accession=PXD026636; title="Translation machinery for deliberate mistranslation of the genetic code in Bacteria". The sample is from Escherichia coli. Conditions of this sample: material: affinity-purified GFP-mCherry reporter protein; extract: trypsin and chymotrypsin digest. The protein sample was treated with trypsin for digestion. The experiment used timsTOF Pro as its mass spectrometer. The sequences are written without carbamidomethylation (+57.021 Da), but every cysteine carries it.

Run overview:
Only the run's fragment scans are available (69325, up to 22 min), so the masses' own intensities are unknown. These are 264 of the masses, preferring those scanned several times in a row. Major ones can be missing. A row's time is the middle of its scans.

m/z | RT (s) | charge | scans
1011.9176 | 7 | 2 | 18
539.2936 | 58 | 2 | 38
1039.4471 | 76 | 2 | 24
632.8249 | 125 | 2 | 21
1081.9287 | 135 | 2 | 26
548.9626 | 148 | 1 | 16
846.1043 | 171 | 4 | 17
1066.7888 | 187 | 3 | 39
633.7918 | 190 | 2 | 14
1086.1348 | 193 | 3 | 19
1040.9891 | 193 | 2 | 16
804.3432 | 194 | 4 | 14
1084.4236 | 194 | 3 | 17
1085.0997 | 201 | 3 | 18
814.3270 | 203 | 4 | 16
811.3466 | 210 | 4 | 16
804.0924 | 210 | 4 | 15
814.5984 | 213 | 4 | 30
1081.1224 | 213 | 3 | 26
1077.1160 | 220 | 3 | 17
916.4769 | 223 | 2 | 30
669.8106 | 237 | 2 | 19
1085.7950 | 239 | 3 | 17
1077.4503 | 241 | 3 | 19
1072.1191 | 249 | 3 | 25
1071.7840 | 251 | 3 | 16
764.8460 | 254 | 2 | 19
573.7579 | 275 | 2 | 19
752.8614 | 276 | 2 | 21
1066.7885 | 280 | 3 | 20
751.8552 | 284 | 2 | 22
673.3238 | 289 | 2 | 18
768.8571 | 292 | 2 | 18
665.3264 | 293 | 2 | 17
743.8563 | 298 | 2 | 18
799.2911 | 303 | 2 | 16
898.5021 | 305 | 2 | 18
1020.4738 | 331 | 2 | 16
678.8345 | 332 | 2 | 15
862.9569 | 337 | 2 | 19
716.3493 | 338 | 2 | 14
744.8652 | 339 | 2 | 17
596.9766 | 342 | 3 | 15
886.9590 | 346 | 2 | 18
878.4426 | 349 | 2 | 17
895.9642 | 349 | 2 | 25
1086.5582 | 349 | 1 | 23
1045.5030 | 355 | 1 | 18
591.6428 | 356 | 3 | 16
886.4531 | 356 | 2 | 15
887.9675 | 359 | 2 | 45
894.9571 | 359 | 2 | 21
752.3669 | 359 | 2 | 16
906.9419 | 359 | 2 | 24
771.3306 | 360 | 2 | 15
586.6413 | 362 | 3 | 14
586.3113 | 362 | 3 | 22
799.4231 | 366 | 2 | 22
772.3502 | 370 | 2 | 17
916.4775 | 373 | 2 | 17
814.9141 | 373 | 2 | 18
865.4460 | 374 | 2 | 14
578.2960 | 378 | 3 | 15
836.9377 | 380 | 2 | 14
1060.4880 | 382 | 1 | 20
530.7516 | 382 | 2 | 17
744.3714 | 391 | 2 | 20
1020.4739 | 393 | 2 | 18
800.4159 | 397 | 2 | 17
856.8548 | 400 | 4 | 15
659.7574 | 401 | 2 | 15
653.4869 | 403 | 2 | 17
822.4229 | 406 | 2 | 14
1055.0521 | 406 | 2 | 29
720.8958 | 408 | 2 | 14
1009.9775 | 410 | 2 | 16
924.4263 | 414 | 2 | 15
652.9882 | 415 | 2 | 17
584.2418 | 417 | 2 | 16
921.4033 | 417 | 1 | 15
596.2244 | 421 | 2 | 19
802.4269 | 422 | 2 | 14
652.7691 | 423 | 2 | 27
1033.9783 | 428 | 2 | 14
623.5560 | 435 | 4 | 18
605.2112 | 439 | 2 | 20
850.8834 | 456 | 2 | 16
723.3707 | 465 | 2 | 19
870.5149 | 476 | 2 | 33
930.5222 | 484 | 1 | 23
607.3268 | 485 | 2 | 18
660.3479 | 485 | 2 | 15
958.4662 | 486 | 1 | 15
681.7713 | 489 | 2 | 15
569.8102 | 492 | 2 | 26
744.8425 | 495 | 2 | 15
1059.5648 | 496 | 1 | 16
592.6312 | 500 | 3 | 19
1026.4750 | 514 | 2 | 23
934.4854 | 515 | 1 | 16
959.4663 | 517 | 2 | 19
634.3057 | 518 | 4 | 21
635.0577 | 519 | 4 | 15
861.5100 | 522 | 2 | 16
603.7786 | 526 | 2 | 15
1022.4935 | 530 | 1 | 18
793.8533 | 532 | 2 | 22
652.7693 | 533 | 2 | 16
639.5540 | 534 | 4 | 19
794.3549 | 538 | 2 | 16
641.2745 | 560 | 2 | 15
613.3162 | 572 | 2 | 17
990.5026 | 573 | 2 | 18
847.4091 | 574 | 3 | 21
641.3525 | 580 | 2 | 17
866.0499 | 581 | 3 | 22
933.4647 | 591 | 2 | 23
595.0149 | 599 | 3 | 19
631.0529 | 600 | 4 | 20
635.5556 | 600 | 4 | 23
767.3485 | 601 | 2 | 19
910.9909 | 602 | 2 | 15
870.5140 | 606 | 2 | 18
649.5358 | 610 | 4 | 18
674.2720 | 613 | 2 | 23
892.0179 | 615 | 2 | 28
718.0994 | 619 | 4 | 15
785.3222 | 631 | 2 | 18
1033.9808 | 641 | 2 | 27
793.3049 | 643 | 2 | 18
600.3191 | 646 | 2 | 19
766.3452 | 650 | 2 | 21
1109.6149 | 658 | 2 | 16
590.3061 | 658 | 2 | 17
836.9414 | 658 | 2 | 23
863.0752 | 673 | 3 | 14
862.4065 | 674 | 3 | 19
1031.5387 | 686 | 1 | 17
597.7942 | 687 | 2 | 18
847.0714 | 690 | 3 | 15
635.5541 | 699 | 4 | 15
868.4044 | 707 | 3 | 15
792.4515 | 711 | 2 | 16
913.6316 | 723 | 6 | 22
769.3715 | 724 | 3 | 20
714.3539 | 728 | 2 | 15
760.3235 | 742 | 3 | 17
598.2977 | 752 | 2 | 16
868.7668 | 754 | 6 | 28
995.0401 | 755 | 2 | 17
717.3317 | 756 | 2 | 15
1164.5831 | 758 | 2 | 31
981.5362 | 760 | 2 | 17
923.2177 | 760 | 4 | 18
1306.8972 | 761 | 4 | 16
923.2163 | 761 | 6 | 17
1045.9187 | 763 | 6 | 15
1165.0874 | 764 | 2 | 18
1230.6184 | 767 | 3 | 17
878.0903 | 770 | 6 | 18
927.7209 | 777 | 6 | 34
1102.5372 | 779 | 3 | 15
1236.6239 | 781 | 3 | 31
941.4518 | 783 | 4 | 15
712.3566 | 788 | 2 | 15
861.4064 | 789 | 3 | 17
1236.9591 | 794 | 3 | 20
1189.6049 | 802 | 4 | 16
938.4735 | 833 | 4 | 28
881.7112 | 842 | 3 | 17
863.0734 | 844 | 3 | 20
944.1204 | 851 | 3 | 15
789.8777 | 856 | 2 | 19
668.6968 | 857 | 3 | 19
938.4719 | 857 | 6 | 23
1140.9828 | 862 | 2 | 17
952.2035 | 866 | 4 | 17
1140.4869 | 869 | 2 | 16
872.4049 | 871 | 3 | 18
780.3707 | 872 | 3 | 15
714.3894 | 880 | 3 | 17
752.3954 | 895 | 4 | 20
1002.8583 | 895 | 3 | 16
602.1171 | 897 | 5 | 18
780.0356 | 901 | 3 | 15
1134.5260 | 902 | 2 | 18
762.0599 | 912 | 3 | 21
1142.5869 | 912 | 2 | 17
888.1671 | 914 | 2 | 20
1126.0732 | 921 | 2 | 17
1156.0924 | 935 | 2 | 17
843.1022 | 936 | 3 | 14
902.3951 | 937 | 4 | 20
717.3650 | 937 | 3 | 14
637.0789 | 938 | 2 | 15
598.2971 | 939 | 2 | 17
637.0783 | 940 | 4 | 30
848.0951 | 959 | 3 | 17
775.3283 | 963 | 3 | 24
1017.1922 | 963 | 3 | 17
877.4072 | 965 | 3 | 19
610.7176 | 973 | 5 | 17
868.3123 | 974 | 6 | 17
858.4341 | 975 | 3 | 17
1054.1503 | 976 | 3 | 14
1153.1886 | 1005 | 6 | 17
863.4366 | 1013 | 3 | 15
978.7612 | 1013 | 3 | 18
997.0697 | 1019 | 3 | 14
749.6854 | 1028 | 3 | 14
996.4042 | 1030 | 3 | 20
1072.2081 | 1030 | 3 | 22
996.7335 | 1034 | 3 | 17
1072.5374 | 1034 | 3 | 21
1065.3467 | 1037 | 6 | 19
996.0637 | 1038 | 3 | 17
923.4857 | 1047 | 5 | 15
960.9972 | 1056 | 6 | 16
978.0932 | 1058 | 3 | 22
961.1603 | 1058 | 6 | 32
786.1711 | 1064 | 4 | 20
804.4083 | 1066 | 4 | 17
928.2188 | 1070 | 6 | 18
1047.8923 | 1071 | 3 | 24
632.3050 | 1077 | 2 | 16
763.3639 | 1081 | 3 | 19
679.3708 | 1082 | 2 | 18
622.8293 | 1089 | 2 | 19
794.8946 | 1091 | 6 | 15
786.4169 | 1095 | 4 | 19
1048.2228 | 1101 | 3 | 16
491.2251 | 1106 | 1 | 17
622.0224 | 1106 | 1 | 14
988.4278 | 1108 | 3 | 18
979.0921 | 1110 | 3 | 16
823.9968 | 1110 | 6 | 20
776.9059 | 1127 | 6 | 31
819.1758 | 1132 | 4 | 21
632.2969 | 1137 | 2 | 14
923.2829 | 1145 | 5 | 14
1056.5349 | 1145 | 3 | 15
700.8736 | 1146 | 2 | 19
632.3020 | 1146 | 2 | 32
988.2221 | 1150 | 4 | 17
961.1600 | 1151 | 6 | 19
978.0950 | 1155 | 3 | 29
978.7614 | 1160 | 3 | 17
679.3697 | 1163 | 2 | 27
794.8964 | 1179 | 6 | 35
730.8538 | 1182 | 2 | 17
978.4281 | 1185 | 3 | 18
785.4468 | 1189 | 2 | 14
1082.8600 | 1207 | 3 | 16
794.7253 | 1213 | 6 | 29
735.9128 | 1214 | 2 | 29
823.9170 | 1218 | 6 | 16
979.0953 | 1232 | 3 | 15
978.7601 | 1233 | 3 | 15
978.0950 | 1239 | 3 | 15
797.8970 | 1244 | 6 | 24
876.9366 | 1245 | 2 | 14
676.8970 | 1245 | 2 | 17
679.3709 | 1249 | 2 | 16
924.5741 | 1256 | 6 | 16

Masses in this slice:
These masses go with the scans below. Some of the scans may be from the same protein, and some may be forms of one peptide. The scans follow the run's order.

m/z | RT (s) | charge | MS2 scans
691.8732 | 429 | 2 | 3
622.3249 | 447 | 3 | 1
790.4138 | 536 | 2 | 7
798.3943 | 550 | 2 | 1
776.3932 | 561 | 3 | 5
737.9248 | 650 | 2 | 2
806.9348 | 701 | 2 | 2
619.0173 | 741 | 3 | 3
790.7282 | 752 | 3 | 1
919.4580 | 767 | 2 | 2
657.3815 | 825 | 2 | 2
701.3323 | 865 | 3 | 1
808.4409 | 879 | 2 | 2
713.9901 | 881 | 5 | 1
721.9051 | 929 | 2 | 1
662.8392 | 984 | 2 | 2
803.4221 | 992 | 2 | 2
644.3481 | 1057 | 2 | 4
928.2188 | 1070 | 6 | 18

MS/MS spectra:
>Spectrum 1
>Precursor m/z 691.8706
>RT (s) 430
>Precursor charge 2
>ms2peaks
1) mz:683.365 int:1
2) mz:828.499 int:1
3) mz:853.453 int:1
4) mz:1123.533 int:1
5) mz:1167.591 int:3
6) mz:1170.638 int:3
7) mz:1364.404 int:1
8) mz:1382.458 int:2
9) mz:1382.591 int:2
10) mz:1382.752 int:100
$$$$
Putative peptide: SKGKEVMESFIK, good
Source protein: Galactofuranose-binding protein YtfQ (ytfQ, P39325)
Peak identities: precursor-NH3^2 683.365, y7 853.453, b10 1123.533, y10 1167.591

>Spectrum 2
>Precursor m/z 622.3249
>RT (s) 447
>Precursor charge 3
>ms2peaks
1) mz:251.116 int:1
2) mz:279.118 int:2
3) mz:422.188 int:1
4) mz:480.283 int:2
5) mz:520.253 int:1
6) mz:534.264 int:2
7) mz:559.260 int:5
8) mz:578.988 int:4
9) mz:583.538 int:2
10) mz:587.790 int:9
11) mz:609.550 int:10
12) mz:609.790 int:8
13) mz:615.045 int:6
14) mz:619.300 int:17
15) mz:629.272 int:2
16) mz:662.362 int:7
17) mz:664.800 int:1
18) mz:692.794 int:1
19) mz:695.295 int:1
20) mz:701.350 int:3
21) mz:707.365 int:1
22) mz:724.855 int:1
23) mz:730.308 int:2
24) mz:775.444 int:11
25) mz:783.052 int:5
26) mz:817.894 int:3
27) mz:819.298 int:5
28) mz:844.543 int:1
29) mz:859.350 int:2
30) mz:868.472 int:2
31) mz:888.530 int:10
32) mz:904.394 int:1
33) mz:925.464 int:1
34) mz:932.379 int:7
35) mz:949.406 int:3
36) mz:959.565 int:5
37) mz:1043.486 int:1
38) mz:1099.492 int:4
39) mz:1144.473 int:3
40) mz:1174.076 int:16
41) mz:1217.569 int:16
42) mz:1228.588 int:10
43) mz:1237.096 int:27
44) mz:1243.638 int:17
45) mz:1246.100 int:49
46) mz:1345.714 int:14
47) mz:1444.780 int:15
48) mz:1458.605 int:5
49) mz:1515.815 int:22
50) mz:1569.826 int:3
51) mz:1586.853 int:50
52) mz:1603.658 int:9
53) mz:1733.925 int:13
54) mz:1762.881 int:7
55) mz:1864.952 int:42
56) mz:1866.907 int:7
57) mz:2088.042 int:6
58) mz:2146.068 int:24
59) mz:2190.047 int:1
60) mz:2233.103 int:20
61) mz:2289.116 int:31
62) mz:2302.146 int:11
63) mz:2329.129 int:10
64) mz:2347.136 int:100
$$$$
Putative peptide: MFAAVGNHVVELHRER, good
Source protein: Ribosomal small subunit pseudouridine synthase A (rsuA, P0AA45)
Peak identities: b2 279.118, y11 1345.714, y12 1444.780, y13 1515.815, y14-NH3 1569.826, y14 1586.853, y15 1733.925, precursor 1864.952

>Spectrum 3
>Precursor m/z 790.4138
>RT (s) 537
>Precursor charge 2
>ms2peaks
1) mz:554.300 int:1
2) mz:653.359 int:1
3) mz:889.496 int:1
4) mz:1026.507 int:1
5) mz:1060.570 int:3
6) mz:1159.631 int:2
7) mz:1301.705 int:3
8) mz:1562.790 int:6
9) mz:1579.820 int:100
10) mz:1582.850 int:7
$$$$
Relative to scan 2, the neutral mass is about 285.14 Da lighter. Shifted by that mass: scan 2's y11 to 1060.570 (y9 here), y12 to 1159.631 (y10 here), y14 to 1301.705 (y12 here).
Putative peptide: MFAAVGNHVVELHR, good
Source protein: Ribosomal small subunit pseudouridine synthase A (rsuA, P0AA45)
Peak identities: y4 554.300, y7 889.496, b10 1026.507, y9 1060.570, y10 1159.631, y12 1301.705, precursor 1579.820

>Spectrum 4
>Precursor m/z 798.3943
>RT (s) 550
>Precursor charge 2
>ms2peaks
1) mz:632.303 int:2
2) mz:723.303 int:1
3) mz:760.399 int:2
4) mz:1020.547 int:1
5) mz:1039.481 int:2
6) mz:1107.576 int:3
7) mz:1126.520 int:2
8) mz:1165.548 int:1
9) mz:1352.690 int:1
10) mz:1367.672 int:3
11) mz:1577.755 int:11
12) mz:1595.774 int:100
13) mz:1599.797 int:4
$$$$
Putative peptide: EVMESFIKAENNGK, good
Source protein: Galactofuranose-binding protein YtfQ (ytfQ, P39325)
Peak identities: y6 632.303, b6 723.303, y7 760.399, y9 1020.547, y10 1107.576, y12 1367.672, precursor 1595.774

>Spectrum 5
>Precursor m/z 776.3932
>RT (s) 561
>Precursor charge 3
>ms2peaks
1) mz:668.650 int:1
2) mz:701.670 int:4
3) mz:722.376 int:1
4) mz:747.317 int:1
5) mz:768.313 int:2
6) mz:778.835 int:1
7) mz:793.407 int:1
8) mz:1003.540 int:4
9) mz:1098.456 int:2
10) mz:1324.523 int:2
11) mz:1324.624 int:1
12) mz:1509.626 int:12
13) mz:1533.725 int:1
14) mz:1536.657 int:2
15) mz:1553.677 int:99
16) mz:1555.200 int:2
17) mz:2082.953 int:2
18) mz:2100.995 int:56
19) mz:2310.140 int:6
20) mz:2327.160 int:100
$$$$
Putative peptide: LLPEHDVAYDGNPLAQQHGPR, tentative
Source protein: Ribosomal small subunit pseudouridine synthase A (rsuA, P0AA45), if the peptide is right
Peak identities: y18^3 668.650, y6 722.376, y7 793.407, y9 1003.540, b12 1324.624, y19-H2O 2082.953, y19 2100.995, precursor 2327.160

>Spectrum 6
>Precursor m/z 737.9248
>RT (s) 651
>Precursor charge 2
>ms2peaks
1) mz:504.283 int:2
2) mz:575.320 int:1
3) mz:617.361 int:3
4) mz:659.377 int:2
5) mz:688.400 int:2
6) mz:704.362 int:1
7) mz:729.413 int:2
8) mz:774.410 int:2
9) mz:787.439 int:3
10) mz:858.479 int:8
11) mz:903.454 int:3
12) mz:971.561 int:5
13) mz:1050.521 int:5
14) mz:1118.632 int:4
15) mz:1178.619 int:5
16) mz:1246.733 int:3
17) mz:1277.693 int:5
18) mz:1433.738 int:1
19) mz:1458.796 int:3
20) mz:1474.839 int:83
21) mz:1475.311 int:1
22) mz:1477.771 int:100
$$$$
Putative peptide: LDKFIAQQLGVSR, good
Source protein: Ribosomal small subunit pseudouridine synthase A (rsuA, P0AA45)
Peak identities: b4 504.283, b5 617.361, y6 659.377, b6 688.400, precursor-NH3^2 729.413, y7 787.439, y8 858.479, y9 971.561, y10 1118.632, y11 1246.733, precursor 1474.839

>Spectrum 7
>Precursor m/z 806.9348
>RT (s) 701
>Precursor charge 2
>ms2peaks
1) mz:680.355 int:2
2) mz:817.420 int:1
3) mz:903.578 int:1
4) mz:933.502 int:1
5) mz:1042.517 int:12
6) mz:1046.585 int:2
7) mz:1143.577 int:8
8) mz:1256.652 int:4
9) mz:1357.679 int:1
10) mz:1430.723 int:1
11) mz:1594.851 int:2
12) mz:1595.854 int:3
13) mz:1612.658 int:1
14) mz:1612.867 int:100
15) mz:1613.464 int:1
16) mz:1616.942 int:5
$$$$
Putative peptide: LAATITPQHLMFNR, firm
Source protein: Dihydroorotase (pyrC, Q8X8N8)
Peak identities: y5 680.355, y6 817.420, b9 933.502, y8 1042.517, b10 1046.585, y9 1143.577, y10 1256.652, y11 1357.679

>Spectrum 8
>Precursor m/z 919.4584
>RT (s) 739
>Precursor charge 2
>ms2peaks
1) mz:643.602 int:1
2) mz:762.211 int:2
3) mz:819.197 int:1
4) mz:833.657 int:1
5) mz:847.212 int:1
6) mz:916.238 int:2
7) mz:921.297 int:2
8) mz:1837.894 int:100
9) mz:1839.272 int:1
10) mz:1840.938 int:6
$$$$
Putative peptide: AMDEQGKSLDDFLIKQ, tentative
Source protein: DNA-binding protein H-NS (hns, P0ACG0), if the peptide is right
Peak identities: precursor 1837.894

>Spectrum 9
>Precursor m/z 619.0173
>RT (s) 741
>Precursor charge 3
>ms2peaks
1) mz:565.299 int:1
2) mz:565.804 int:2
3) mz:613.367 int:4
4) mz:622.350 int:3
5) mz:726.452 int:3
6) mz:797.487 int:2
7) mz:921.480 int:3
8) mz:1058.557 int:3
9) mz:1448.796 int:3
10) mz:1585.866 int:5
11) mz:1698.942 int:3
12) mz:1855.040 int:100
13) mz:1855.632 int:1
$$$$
Putative peptide: GVIHWVSAAHALPVEIR, good
Source protein: Glutamine--tRNA ligase (glnS, Q8X9H8)
Peak identities: b11^2 565.299, y5 613.367, y6 726.452, y7 797.487, b10 1058.557, y13 1448.796, y14 1585.866, y15 1698.942, precursor 1855.040

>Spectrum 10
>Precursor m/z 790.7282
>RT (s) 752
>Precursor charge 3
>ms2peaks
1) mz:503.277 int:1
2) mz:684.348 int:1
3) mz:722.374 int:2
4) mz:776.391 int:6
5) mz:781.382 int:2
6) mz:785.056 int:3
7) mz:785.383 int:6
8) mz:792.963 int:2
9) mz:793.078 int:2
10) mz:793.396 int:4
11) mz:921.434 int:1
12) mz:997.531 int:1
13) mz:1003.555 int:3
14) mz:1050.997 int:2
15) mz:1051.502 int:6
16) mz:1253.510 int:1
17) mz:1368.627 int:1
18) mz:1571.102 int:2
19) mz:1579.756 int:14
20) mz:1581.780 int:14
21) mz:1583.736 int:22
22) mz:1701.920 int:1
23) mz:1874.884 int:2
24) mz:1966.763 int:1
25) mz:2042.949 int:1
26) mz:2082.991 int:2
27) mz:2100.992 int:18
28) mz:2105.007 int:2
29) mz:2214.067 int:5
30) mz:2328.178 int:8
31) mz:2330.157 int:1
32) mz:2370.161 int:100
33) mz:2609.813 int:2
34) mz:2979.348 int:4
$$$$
Putative peptide: (carb)-LLPEHDVAYDGNPLAQQHGPR, speculative
Source protein: Ribosomal small subunit pseudouridine synthase A (rsuA, P0AA45), if the peptide is right
Peak identities: y6 722.374, y7-NH3 776.391, precursor-NH3^3 785.056, y7 793.396, y9 1003.555, y19^2 1050.997, y17 1874.884, y19-H2O 2082.991, y19 2100.992, y20 2214.067, precursor 2370.161

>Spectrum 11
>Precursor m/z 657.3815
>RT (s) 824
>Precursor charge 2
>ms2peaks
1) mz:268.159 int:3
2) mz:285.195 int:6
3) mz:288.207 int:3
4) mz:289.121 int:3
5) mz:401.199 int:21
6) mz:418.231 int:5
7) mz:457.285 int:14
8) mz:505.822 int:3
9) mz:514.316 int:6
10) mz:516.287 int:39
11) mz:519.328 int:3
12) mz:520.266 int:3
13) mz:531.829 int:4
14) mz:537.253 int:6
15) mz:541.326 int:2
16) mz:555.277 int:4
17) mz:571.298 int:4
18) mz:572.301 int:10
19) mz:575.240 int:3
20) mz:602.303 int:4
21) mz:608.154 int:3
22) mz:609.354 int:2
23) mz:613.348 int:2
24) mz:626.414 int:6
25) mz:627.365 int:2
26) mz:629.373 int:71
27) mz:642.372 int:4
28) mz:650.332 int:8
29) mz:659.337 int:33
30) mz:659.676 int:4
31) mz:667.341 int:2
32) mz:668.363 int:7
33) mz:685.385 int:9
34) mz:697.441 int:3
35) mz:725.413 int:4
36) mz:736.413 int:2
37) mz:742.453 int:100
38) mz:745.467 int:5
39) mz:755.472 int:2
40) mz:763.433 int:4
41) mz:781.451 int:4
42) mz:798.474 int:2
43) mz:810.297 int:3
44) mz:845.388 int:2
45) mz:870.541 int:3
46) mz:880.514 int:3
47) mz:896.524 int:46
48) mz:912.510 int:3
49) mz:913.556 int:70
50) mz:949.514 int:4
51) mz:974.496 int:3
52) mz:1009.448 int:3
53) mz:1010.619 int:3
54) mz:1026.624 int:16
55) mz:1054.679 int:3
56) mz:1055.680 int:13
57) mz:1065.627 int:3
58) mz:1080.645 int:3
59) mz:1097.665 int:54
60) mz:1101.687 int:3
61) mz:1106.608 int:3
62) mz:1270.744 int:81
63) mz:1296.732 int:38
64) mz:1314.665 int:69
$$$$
Putative peptide: SEALK(carb)ILNNIR, good
Source protein: DNA-binding protein H-NS (hns, P0ACG0)
Peak identities: y2 288.207, b4 401.199, y7^2 457.285, y4 516.287, b5-NH3 555.277, b5 572.301, y5 629.373, b6-NH3 668.363, b6 685.385, y6 742.453, b7-NH3 781.451, b7 798.474, y7-NH3 896.524, b8 912.510, y7 913.556, y8 1026.624, y9-NH3 1080.645, y9 1097.665

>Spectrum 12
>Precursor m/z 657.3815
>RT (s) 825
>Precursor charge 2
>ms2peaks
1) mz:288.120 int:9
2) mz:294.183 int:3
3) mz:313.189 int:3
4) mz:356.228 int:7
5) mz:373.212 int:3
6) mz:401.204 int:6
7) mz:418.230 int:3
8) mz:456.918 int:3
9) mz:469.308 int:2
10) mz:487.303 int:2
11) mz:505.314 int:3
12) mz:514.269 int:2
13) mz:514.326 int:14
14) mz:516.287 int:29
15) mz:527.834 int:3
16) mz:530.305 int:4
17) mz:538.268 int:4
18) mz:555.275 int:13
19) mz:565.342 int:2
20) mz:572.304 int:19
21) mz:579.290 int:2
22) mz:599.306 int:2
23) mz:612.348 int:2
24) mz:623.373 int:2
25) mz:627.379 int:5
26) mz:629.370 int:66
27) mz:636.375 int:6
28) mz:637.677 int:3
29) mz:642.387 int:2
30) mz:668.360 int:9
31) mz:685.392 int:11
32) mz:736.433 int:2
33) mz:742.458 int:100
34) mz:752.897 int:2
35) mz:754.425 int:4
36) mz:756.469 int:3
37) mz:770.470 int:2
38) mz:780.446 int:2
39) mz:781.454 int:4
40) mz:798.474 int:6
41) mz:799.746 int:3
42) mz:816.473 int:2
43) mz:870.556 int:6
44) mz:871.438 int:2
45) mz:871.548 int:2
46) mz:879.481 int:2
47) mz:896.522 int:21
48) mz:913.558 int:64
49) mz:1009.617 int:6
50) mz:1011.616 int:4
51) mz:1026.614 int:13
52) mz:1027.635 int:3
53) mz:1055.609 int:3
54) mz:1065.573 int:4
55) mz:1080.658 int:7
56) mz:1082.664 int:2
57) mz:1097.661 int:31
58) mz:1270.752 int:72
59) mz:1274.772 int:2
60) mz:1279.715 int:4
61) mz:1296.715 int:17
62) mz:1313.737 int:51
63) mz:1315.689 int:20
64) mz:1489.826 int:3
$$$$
Same precursor as scan 11 and at about the same time. The peaks in common include that scan's b4, b5, b6, b7, y4, y5, y6 and y7.
Putative peptide: SEALK(carb)ILNNIR, good
Source protein: DNA-binding protein H-NS (hns, P0ACG0)
Peak identities: b3 288.120, int. ALK(carb) 356.228, b4 401.204, y8-NH3^2 505.314, y4 516.287, b5-NH3 555.275, b5 572.304, y5-NH3 612.348, y5 629.370, b6-NH3 668.360, b6 685.392, y6 742.458, b7-NH3 781.454, b7 798.474, y7-NH3 896.522, y7 913.558, y8-NH3 1009.617, y9-NH3 1080.658

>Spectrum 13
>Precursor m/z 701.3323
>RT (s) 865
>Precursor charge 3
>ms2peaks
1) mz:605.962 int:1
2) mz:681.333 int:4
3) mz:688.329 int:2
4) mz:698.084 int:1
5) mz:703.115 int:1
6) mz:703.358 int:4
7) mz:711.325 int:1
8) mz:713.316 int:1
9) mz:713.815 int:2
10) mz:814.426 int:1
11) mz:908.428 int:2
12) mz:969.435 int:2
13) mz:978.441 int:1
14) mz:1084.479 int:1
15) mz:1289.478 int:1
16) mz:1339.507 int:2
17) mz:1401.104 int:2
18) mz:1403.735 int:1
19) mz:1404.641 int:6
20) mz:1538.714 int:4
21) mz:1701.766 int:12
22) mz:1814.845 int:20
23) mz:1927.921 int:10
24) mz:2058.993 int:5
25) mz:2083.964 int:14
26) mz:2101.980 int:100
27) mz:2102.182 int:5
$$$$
Putative peptide: (carb)-MIIYLHGFDSNSPGNHEK, fair
Source protein: UPF0227 protein YcfP (ycfP, P0A8E3), if the peptide is right
Peak identities: y6 681.333, b12^2 711.325, y13^2 713.316, b6 814.426, y9 969.435, b17^2 978.441, y10 1084.479, b12-NH3 1404.641, y14 1538.714, y15 1701.766, y16 1814.845, y17 1927.921, precursor 2101.980

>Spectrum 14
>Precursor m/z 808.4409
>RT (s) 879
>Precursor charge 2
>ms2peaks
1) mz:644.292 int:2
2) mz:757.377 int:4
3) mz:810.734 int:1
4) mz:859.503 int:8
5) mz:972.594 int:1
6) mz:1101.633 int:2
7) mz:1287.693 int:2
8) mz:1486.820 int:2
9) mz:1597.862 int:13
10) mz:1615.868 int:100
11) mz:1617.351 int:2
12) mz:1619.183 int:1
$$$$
Putative peptide: EAKDAEIPVFLLDR, good
Source protein: Galactofuranose-binding protein YtfQ (ytfQ, P39325)
Peak identities: b6 644.292, b7 757.377, y7 859.503, y8 972.594, y9 1101.633, y11 1287.693, y13 1486.820, precursor 1615.868

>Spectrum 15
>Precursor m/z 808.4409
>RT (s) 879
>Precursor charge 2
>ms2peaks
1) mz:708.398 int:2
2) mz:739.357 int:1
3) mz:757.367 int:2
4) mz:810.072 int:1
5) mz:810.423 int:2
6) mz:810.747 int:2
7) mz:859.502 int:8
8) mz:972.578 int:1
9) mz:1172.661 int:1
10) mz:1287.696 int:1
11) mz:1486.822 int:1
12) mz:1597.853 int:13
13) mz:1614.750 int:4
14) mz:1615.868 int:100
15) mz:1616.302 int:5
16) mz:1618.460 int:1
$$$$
Same precursor as scan 14 and at about the same time. The peaks in common include that scan's b7, y7, y8, y11 and y13.
Putative peptide: EAKDAEIPVFLLDR, good
Source protein: Galactofuranose-binding protein YtfQ (ytfQ, P39325)
Peak identities: y12^2 708.398, b7-H2O 739.357, b7 757.367, y7 859.502, y8 972.578, y10 1172.661, y11 1287.696, y13 1486.822, precursor 1615.868

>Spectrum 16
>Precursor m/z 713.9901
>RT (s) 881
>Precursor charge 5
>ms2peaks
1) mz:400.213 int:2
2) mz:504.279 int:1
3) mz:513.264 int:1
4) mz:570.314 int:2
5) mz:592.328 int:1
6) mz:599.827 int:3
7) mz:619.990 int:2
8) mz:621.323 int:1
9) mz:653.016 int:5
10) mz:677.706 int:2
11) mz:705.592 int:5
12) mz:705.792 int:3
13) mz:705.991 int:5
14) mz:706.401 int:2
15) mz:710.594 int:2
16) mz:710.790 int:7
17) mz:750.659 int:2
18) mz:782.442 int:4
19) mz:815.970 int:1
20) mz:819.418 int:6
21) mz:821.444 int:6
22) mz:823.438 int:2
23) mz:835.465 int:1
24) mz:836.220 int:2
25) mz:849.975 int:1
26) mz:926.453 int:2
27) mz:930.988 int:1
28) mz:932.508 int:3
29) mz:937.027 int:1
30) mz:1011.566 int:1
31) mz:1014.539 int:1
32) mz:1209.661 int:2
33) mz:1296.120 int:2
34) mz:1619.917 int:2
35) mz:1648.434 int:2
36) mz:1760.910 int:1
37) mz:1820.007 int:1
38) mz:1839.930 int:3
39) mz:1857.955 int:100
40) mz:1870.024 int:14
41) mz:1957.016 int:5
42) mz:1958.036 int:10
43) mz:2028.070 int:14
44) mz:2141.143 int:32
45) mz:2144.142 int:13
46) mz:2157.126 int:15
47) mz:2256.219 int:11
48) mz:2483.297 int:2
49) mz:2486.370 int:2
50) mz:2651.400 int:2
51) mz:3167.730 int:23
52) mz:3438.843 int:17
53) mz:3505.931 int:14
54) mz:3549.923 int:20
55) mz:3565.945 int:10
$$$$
Putative peptide: not identified

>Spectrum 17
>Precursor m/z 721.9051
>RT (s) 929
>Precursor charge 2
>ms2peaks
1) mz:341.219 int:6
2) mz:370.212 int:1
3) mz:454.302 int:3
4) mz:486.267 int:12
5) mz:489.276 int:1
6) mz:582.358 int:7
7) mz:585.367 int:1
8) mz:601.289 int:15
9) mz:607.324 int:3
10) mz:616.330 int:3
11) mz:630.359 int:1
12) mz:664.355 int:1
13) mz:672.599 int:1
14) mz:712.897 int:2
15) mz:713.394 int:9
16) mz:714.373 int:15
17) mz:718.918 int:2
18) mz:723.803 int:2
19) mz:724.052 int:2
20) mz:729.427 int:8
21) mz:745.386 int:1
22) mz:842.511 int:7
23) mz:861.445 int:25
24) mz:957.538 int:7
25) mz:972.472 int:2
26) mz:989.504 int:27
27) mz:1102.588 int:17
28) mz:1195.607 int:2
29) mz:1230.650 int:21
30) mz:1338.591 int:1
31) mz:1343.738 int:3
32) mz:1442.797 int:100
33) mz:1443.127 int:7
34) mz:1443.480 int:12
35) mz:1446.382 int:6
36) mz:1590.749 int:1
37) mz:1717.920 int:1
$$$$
Putative peptide: VLQLQFIDPDVR, firm
Source protein: UPF0227 protein YcfP (ycfP, P0A8E3)
Peak identities: b3 341.219, b4 454.302, y4 486.267, b5 582.358, y5 601.289, precursor-H2O^2 712.897, precursor-NH3^2 713.394, y6 714.373, b6 729.427, b7 842.511, y7 861.445, b8 957.538, y8-NH3 972.472, y8 989.504, y9 1102.588, y10 1230.650, y11 1343.738, precursor 1442.797

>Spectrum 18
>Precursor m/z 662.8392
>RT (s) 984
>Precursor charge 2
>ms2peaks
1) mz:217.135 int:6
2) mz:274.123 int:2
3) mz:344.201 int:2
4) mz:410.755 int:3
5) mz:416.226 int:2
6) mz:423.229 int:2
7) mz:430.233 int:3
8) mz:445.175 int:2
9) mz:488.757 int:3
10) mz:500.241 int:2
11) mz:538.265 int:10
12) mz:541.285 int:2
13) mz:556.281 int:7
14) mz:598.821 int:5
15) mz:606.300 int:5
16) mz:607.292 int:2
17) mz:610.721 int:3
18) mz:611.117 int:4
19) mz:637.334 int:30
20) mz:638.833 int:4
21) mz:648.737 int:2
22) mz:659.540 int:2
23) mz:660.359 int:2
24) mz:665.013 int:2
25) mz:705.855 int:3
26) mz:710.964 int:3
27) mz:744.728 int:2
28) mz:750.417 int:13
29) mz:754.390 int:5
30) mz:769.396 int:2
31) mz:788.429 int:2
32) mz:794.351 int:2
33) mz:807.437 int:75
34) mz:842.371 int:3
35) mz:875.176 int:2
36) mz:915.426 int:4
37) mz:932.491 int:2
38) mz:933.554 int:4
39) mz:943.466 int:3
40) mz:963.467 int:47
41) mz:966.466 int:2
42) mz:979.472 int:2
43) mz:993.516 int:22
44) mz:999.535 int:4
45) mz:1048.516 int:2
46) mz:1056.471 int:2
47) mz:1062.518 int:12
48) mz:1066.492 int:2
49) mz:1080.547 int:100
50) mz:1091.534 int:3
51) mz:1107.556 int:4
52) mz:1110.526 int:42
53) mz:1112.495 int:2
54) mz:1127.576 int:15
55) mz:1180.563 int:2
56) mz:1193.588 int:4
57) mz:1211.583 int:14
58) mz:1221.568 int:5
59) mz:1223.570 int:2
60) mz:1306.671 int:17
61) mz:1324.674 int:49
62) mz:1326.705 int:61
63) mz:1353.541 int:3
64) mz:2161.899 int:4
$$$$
Putative peptide: LMSWGLVDTFR, firm
Source protein: Exodeoxyribonuclease III (xthA, P09030)
Peak identities: a2 217.135, y3 423.229, y8-NH3^2 488.757, b4-H2O 500.241, y4 538.265, y10^2 606.300, y5 637.334, y6 750.417, b7-H2O 769.396, y7 807.437, y8 993.516, y9 1080.547, y10-H2O 1193.588, y10 1211.583, precursor 1324.674

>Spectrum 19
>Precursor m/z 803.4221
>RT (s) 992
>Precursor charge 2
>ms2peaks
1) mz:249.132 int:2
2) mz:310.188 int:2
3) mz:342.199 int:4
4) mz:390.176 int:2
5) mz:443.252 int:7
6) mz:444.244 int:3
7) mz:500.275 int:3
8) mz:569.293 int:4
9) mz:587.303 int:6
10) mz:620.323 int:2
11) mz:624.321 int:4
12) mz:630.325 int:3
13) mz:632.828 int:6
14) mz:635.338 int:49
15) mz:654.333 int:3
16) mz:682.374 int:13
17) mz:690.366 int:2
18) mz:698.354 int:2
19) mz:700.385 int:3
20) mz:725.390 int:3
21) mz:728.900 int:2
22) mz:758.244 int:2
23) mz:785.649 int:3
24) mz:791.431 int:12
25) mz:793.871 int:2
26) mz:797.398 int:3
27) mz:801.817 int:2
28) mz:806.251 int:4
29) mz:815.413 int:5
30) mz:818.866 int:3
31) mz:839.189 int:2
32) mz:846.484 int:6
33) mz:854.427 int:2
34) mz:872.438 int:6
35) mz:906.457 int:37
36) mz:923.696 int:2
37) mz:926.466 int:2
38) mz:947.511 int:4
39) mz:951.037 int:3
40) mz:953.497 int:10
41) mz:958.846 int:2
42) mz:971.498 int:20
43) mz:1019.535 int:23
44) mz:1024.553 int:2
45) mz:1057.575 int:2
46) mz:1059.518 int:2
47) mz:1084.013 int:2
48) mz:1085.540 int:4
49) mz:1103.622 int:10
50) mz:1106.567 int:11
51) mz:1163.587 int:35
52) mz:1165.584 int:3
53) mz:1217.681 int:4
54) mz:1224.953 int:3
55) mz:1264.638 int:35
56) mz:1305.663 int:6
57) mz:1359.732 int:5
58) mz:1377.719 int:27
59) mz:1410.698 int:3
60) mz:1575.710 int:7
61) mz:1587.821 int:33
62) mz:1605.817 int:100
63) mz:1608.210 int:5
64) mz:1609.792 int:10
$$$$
Putative peptide: DILTGSIDGVPDIYK, firm
Source protein: Galactofuranose-binding protein YtfQ (ytfQ, P39325)
Peak identities: b3 342.199, b4 443.252, b5 500.275, b6-H2O 569.293, b6 587.303, y12-NH3^2 624.321, y12^2 632.828, y5 635.338, b7-H2O 682.374, b7 700.385, y7 791.431, b8-H2O 797.398, b8 815.413, b9-H2O 854.427, b9 872.438, y8 906.457, b10-H2O 953.497, b10 971.498, y9 1019.535, y10 1106.567, y11 1163.587, b12-H2O 1165.584, y12 1264.638, y13-H2O 1359.732, y13 1377.719

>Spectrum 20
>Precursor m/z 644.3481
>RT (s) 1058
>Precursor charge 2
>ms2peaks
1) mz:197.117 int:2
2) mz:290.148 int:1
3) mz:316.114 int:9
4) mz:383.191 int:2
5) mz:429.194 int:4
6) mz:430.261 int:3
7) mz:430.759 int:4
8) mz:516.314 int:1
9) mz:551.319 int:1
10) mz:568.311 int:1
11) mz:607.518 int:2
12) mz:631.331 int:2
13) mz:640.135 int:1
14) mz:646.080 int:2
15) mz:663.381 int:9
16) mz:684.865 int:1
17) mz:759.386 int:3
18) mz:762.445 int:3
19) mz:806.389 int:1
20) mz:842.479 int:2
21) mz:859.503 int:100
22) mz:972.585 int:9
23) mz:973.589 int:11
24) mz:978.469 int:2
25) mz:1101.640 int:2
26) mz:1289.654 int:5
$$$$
Against scan 14, this peptide measures about 328.19 Da lighter. Recurring here: that scan's y7, y8 and y9. Moved by the same mass: scan 14's b6 to 316.114 (b3 here), b7 to 429.194 (b4 here).
Putative peptide: DAEIPVFLLDR, firm
Source protein: Galactofuranose-binding protein YtfQ (ytfQ, P39325)
Peak identities: y2 290.148, b3 316.114, b4 429.194, y7^2 430.261, y4 516.314, y9^2 551.319, y5 663.381, y6 762.445, y7-NH3 842.479, y7 859.503, y8 972.585, y8+i 973.589, y9 1101.640

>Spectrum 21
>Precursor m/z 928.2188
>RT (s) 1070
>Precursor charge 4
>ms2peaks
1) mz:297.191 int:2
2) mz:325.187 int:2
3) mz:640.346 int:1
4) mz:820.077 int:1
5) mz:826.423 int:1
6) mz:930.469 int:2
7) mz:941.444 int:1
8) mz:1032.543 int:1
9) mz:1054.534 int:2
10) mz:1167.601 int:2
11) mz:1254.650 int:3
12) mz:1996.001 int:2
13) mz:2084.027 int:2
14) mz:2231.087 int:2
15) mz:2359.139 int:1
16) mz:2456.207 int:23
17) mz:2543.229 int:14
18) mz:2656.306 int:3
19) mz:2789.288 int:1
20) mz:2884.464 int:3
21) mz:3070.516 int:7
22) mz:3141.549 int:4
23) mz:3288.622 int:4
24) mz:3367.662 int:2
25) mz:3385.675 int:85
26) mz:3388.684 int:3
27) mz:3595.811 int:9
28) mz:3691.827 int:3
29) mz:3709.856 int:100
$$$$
Putative peptide: EVETPMMQVIPGGAAARPFITHHNALDLDM(ox)YLR, tentative
Source protein: Lysine--tRNA ligase (lysS, Q8XD57), if the peptide is right
Peak identities: y6 826.423, y7 941.444, y8 1054.534, b22^2 1167.601, b25 2656.306, b27 2884.464, precursor 3709.856

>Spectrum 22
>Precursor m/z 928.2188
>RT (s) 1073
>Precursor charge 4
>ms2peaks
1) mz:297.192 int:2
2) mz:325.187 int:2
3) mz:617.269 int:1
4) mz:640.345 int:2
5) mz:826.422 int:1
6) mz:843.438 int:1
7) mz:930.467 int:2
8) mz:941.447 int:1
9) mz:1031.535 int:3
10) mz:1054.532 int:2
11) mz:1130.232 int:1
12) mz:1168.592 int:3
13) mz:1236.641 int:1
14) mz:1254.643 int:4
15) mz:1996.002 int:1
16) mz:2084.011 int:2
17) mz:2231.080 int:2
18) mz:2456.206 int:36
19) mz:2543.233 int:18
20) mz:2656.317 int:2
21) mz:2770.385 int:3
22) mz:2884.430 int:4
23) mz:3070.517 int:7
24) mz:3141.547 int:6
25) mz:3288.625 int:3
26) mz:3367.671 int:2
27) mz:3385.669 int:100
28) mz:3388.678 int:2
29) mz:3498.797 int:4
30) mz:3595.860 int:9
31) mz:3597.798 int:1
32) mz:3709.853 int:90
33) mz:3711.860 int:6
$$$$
Putative peptide: EVETPMMQVIPGGAAARPFITHHNALDLDM(ox)YLR, tentative
Source protein: Lysine--tRNA ligase (lysS, Q8XD57), if the peptide is right
Peak identities: y6 826.422, y7 941.447, y8 1054.532, b25 2656.317, b27 2884.430, precursor 3709.853

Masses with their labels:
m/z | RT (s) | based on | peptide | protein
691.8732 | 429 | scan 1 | SKGKEVMESFIK | ytfQ
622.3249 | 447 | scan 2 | MFAAVGNHVVELHRER | rsuA
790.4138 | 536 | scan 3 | MFAAVGNHVVELHR | rsuA
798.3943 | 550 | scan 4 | EVMESFIKAENNGK | ytfQ
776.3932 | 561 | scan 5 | LLPEHDVAYDGNPLAQQHGPR (uncertain) | rsuA, if the peptide is right
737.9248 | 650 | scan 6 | LDKFIAQQLGVSR | rsuA
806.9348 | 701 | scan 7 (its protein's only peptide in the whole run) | LAATITPQHLMFNR | pyrC (rests on one peptide)
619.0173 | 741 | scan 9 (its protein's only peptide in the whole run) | GVIHWVSAAHALPVEIR | glnS (rests on one peptide)
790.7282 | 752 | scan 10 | (carb)-LLPEHDVAYDGNPLAQQHGPR (only a guess) | rsuA, if the peptide is right
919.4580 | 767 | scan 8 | AMDEQGKSLDDFLIKQ (uncertain) | hns, if the peptide is right
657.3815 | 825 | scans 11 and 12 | SEALK(carb)ILNNIR | hns
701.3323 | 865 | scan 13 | (carb)-MIIYLHGFDSNSPGNHEK (uncertain) | ycfP, if the peptide is right
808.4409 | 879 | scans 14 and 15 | EAKDAEIPVFLLDR | ytfQ
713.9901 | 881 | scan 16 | no label | -
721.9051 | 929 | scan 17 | VLQLQFIDPDVR | ycfP
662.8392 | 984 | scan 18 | LMSWGLVDTFR | xthA
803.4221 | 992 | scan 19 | DILTGSIDGVPDIYK | ytfQ
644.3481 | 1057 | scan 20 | DAEIPVFLLDR | ytfQ
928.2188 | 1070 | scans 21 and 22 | EVETPMMQVIPGGAAARPFITHHNALDLDM(ox)YLR (uncertain) | lysS, if the peptide is right

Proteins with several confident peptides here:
- Scans 1, 4, 14, 15, 19 and 20: 5 peptides of Galactofuranose-binding protein YtfQ (ytfQ, P39325). These scans cover residues 99-112, 194-211 and 241-255 of its 318 residues.
- Scans 2, 3 and 6: 3 peptides of Ribosomal small subunit pseudouridine synthase A (rsuA, P0AA45). These scans cover residues 3-15 and 189-204 of its 231 residues. Scans 5 and 10 may belong here too.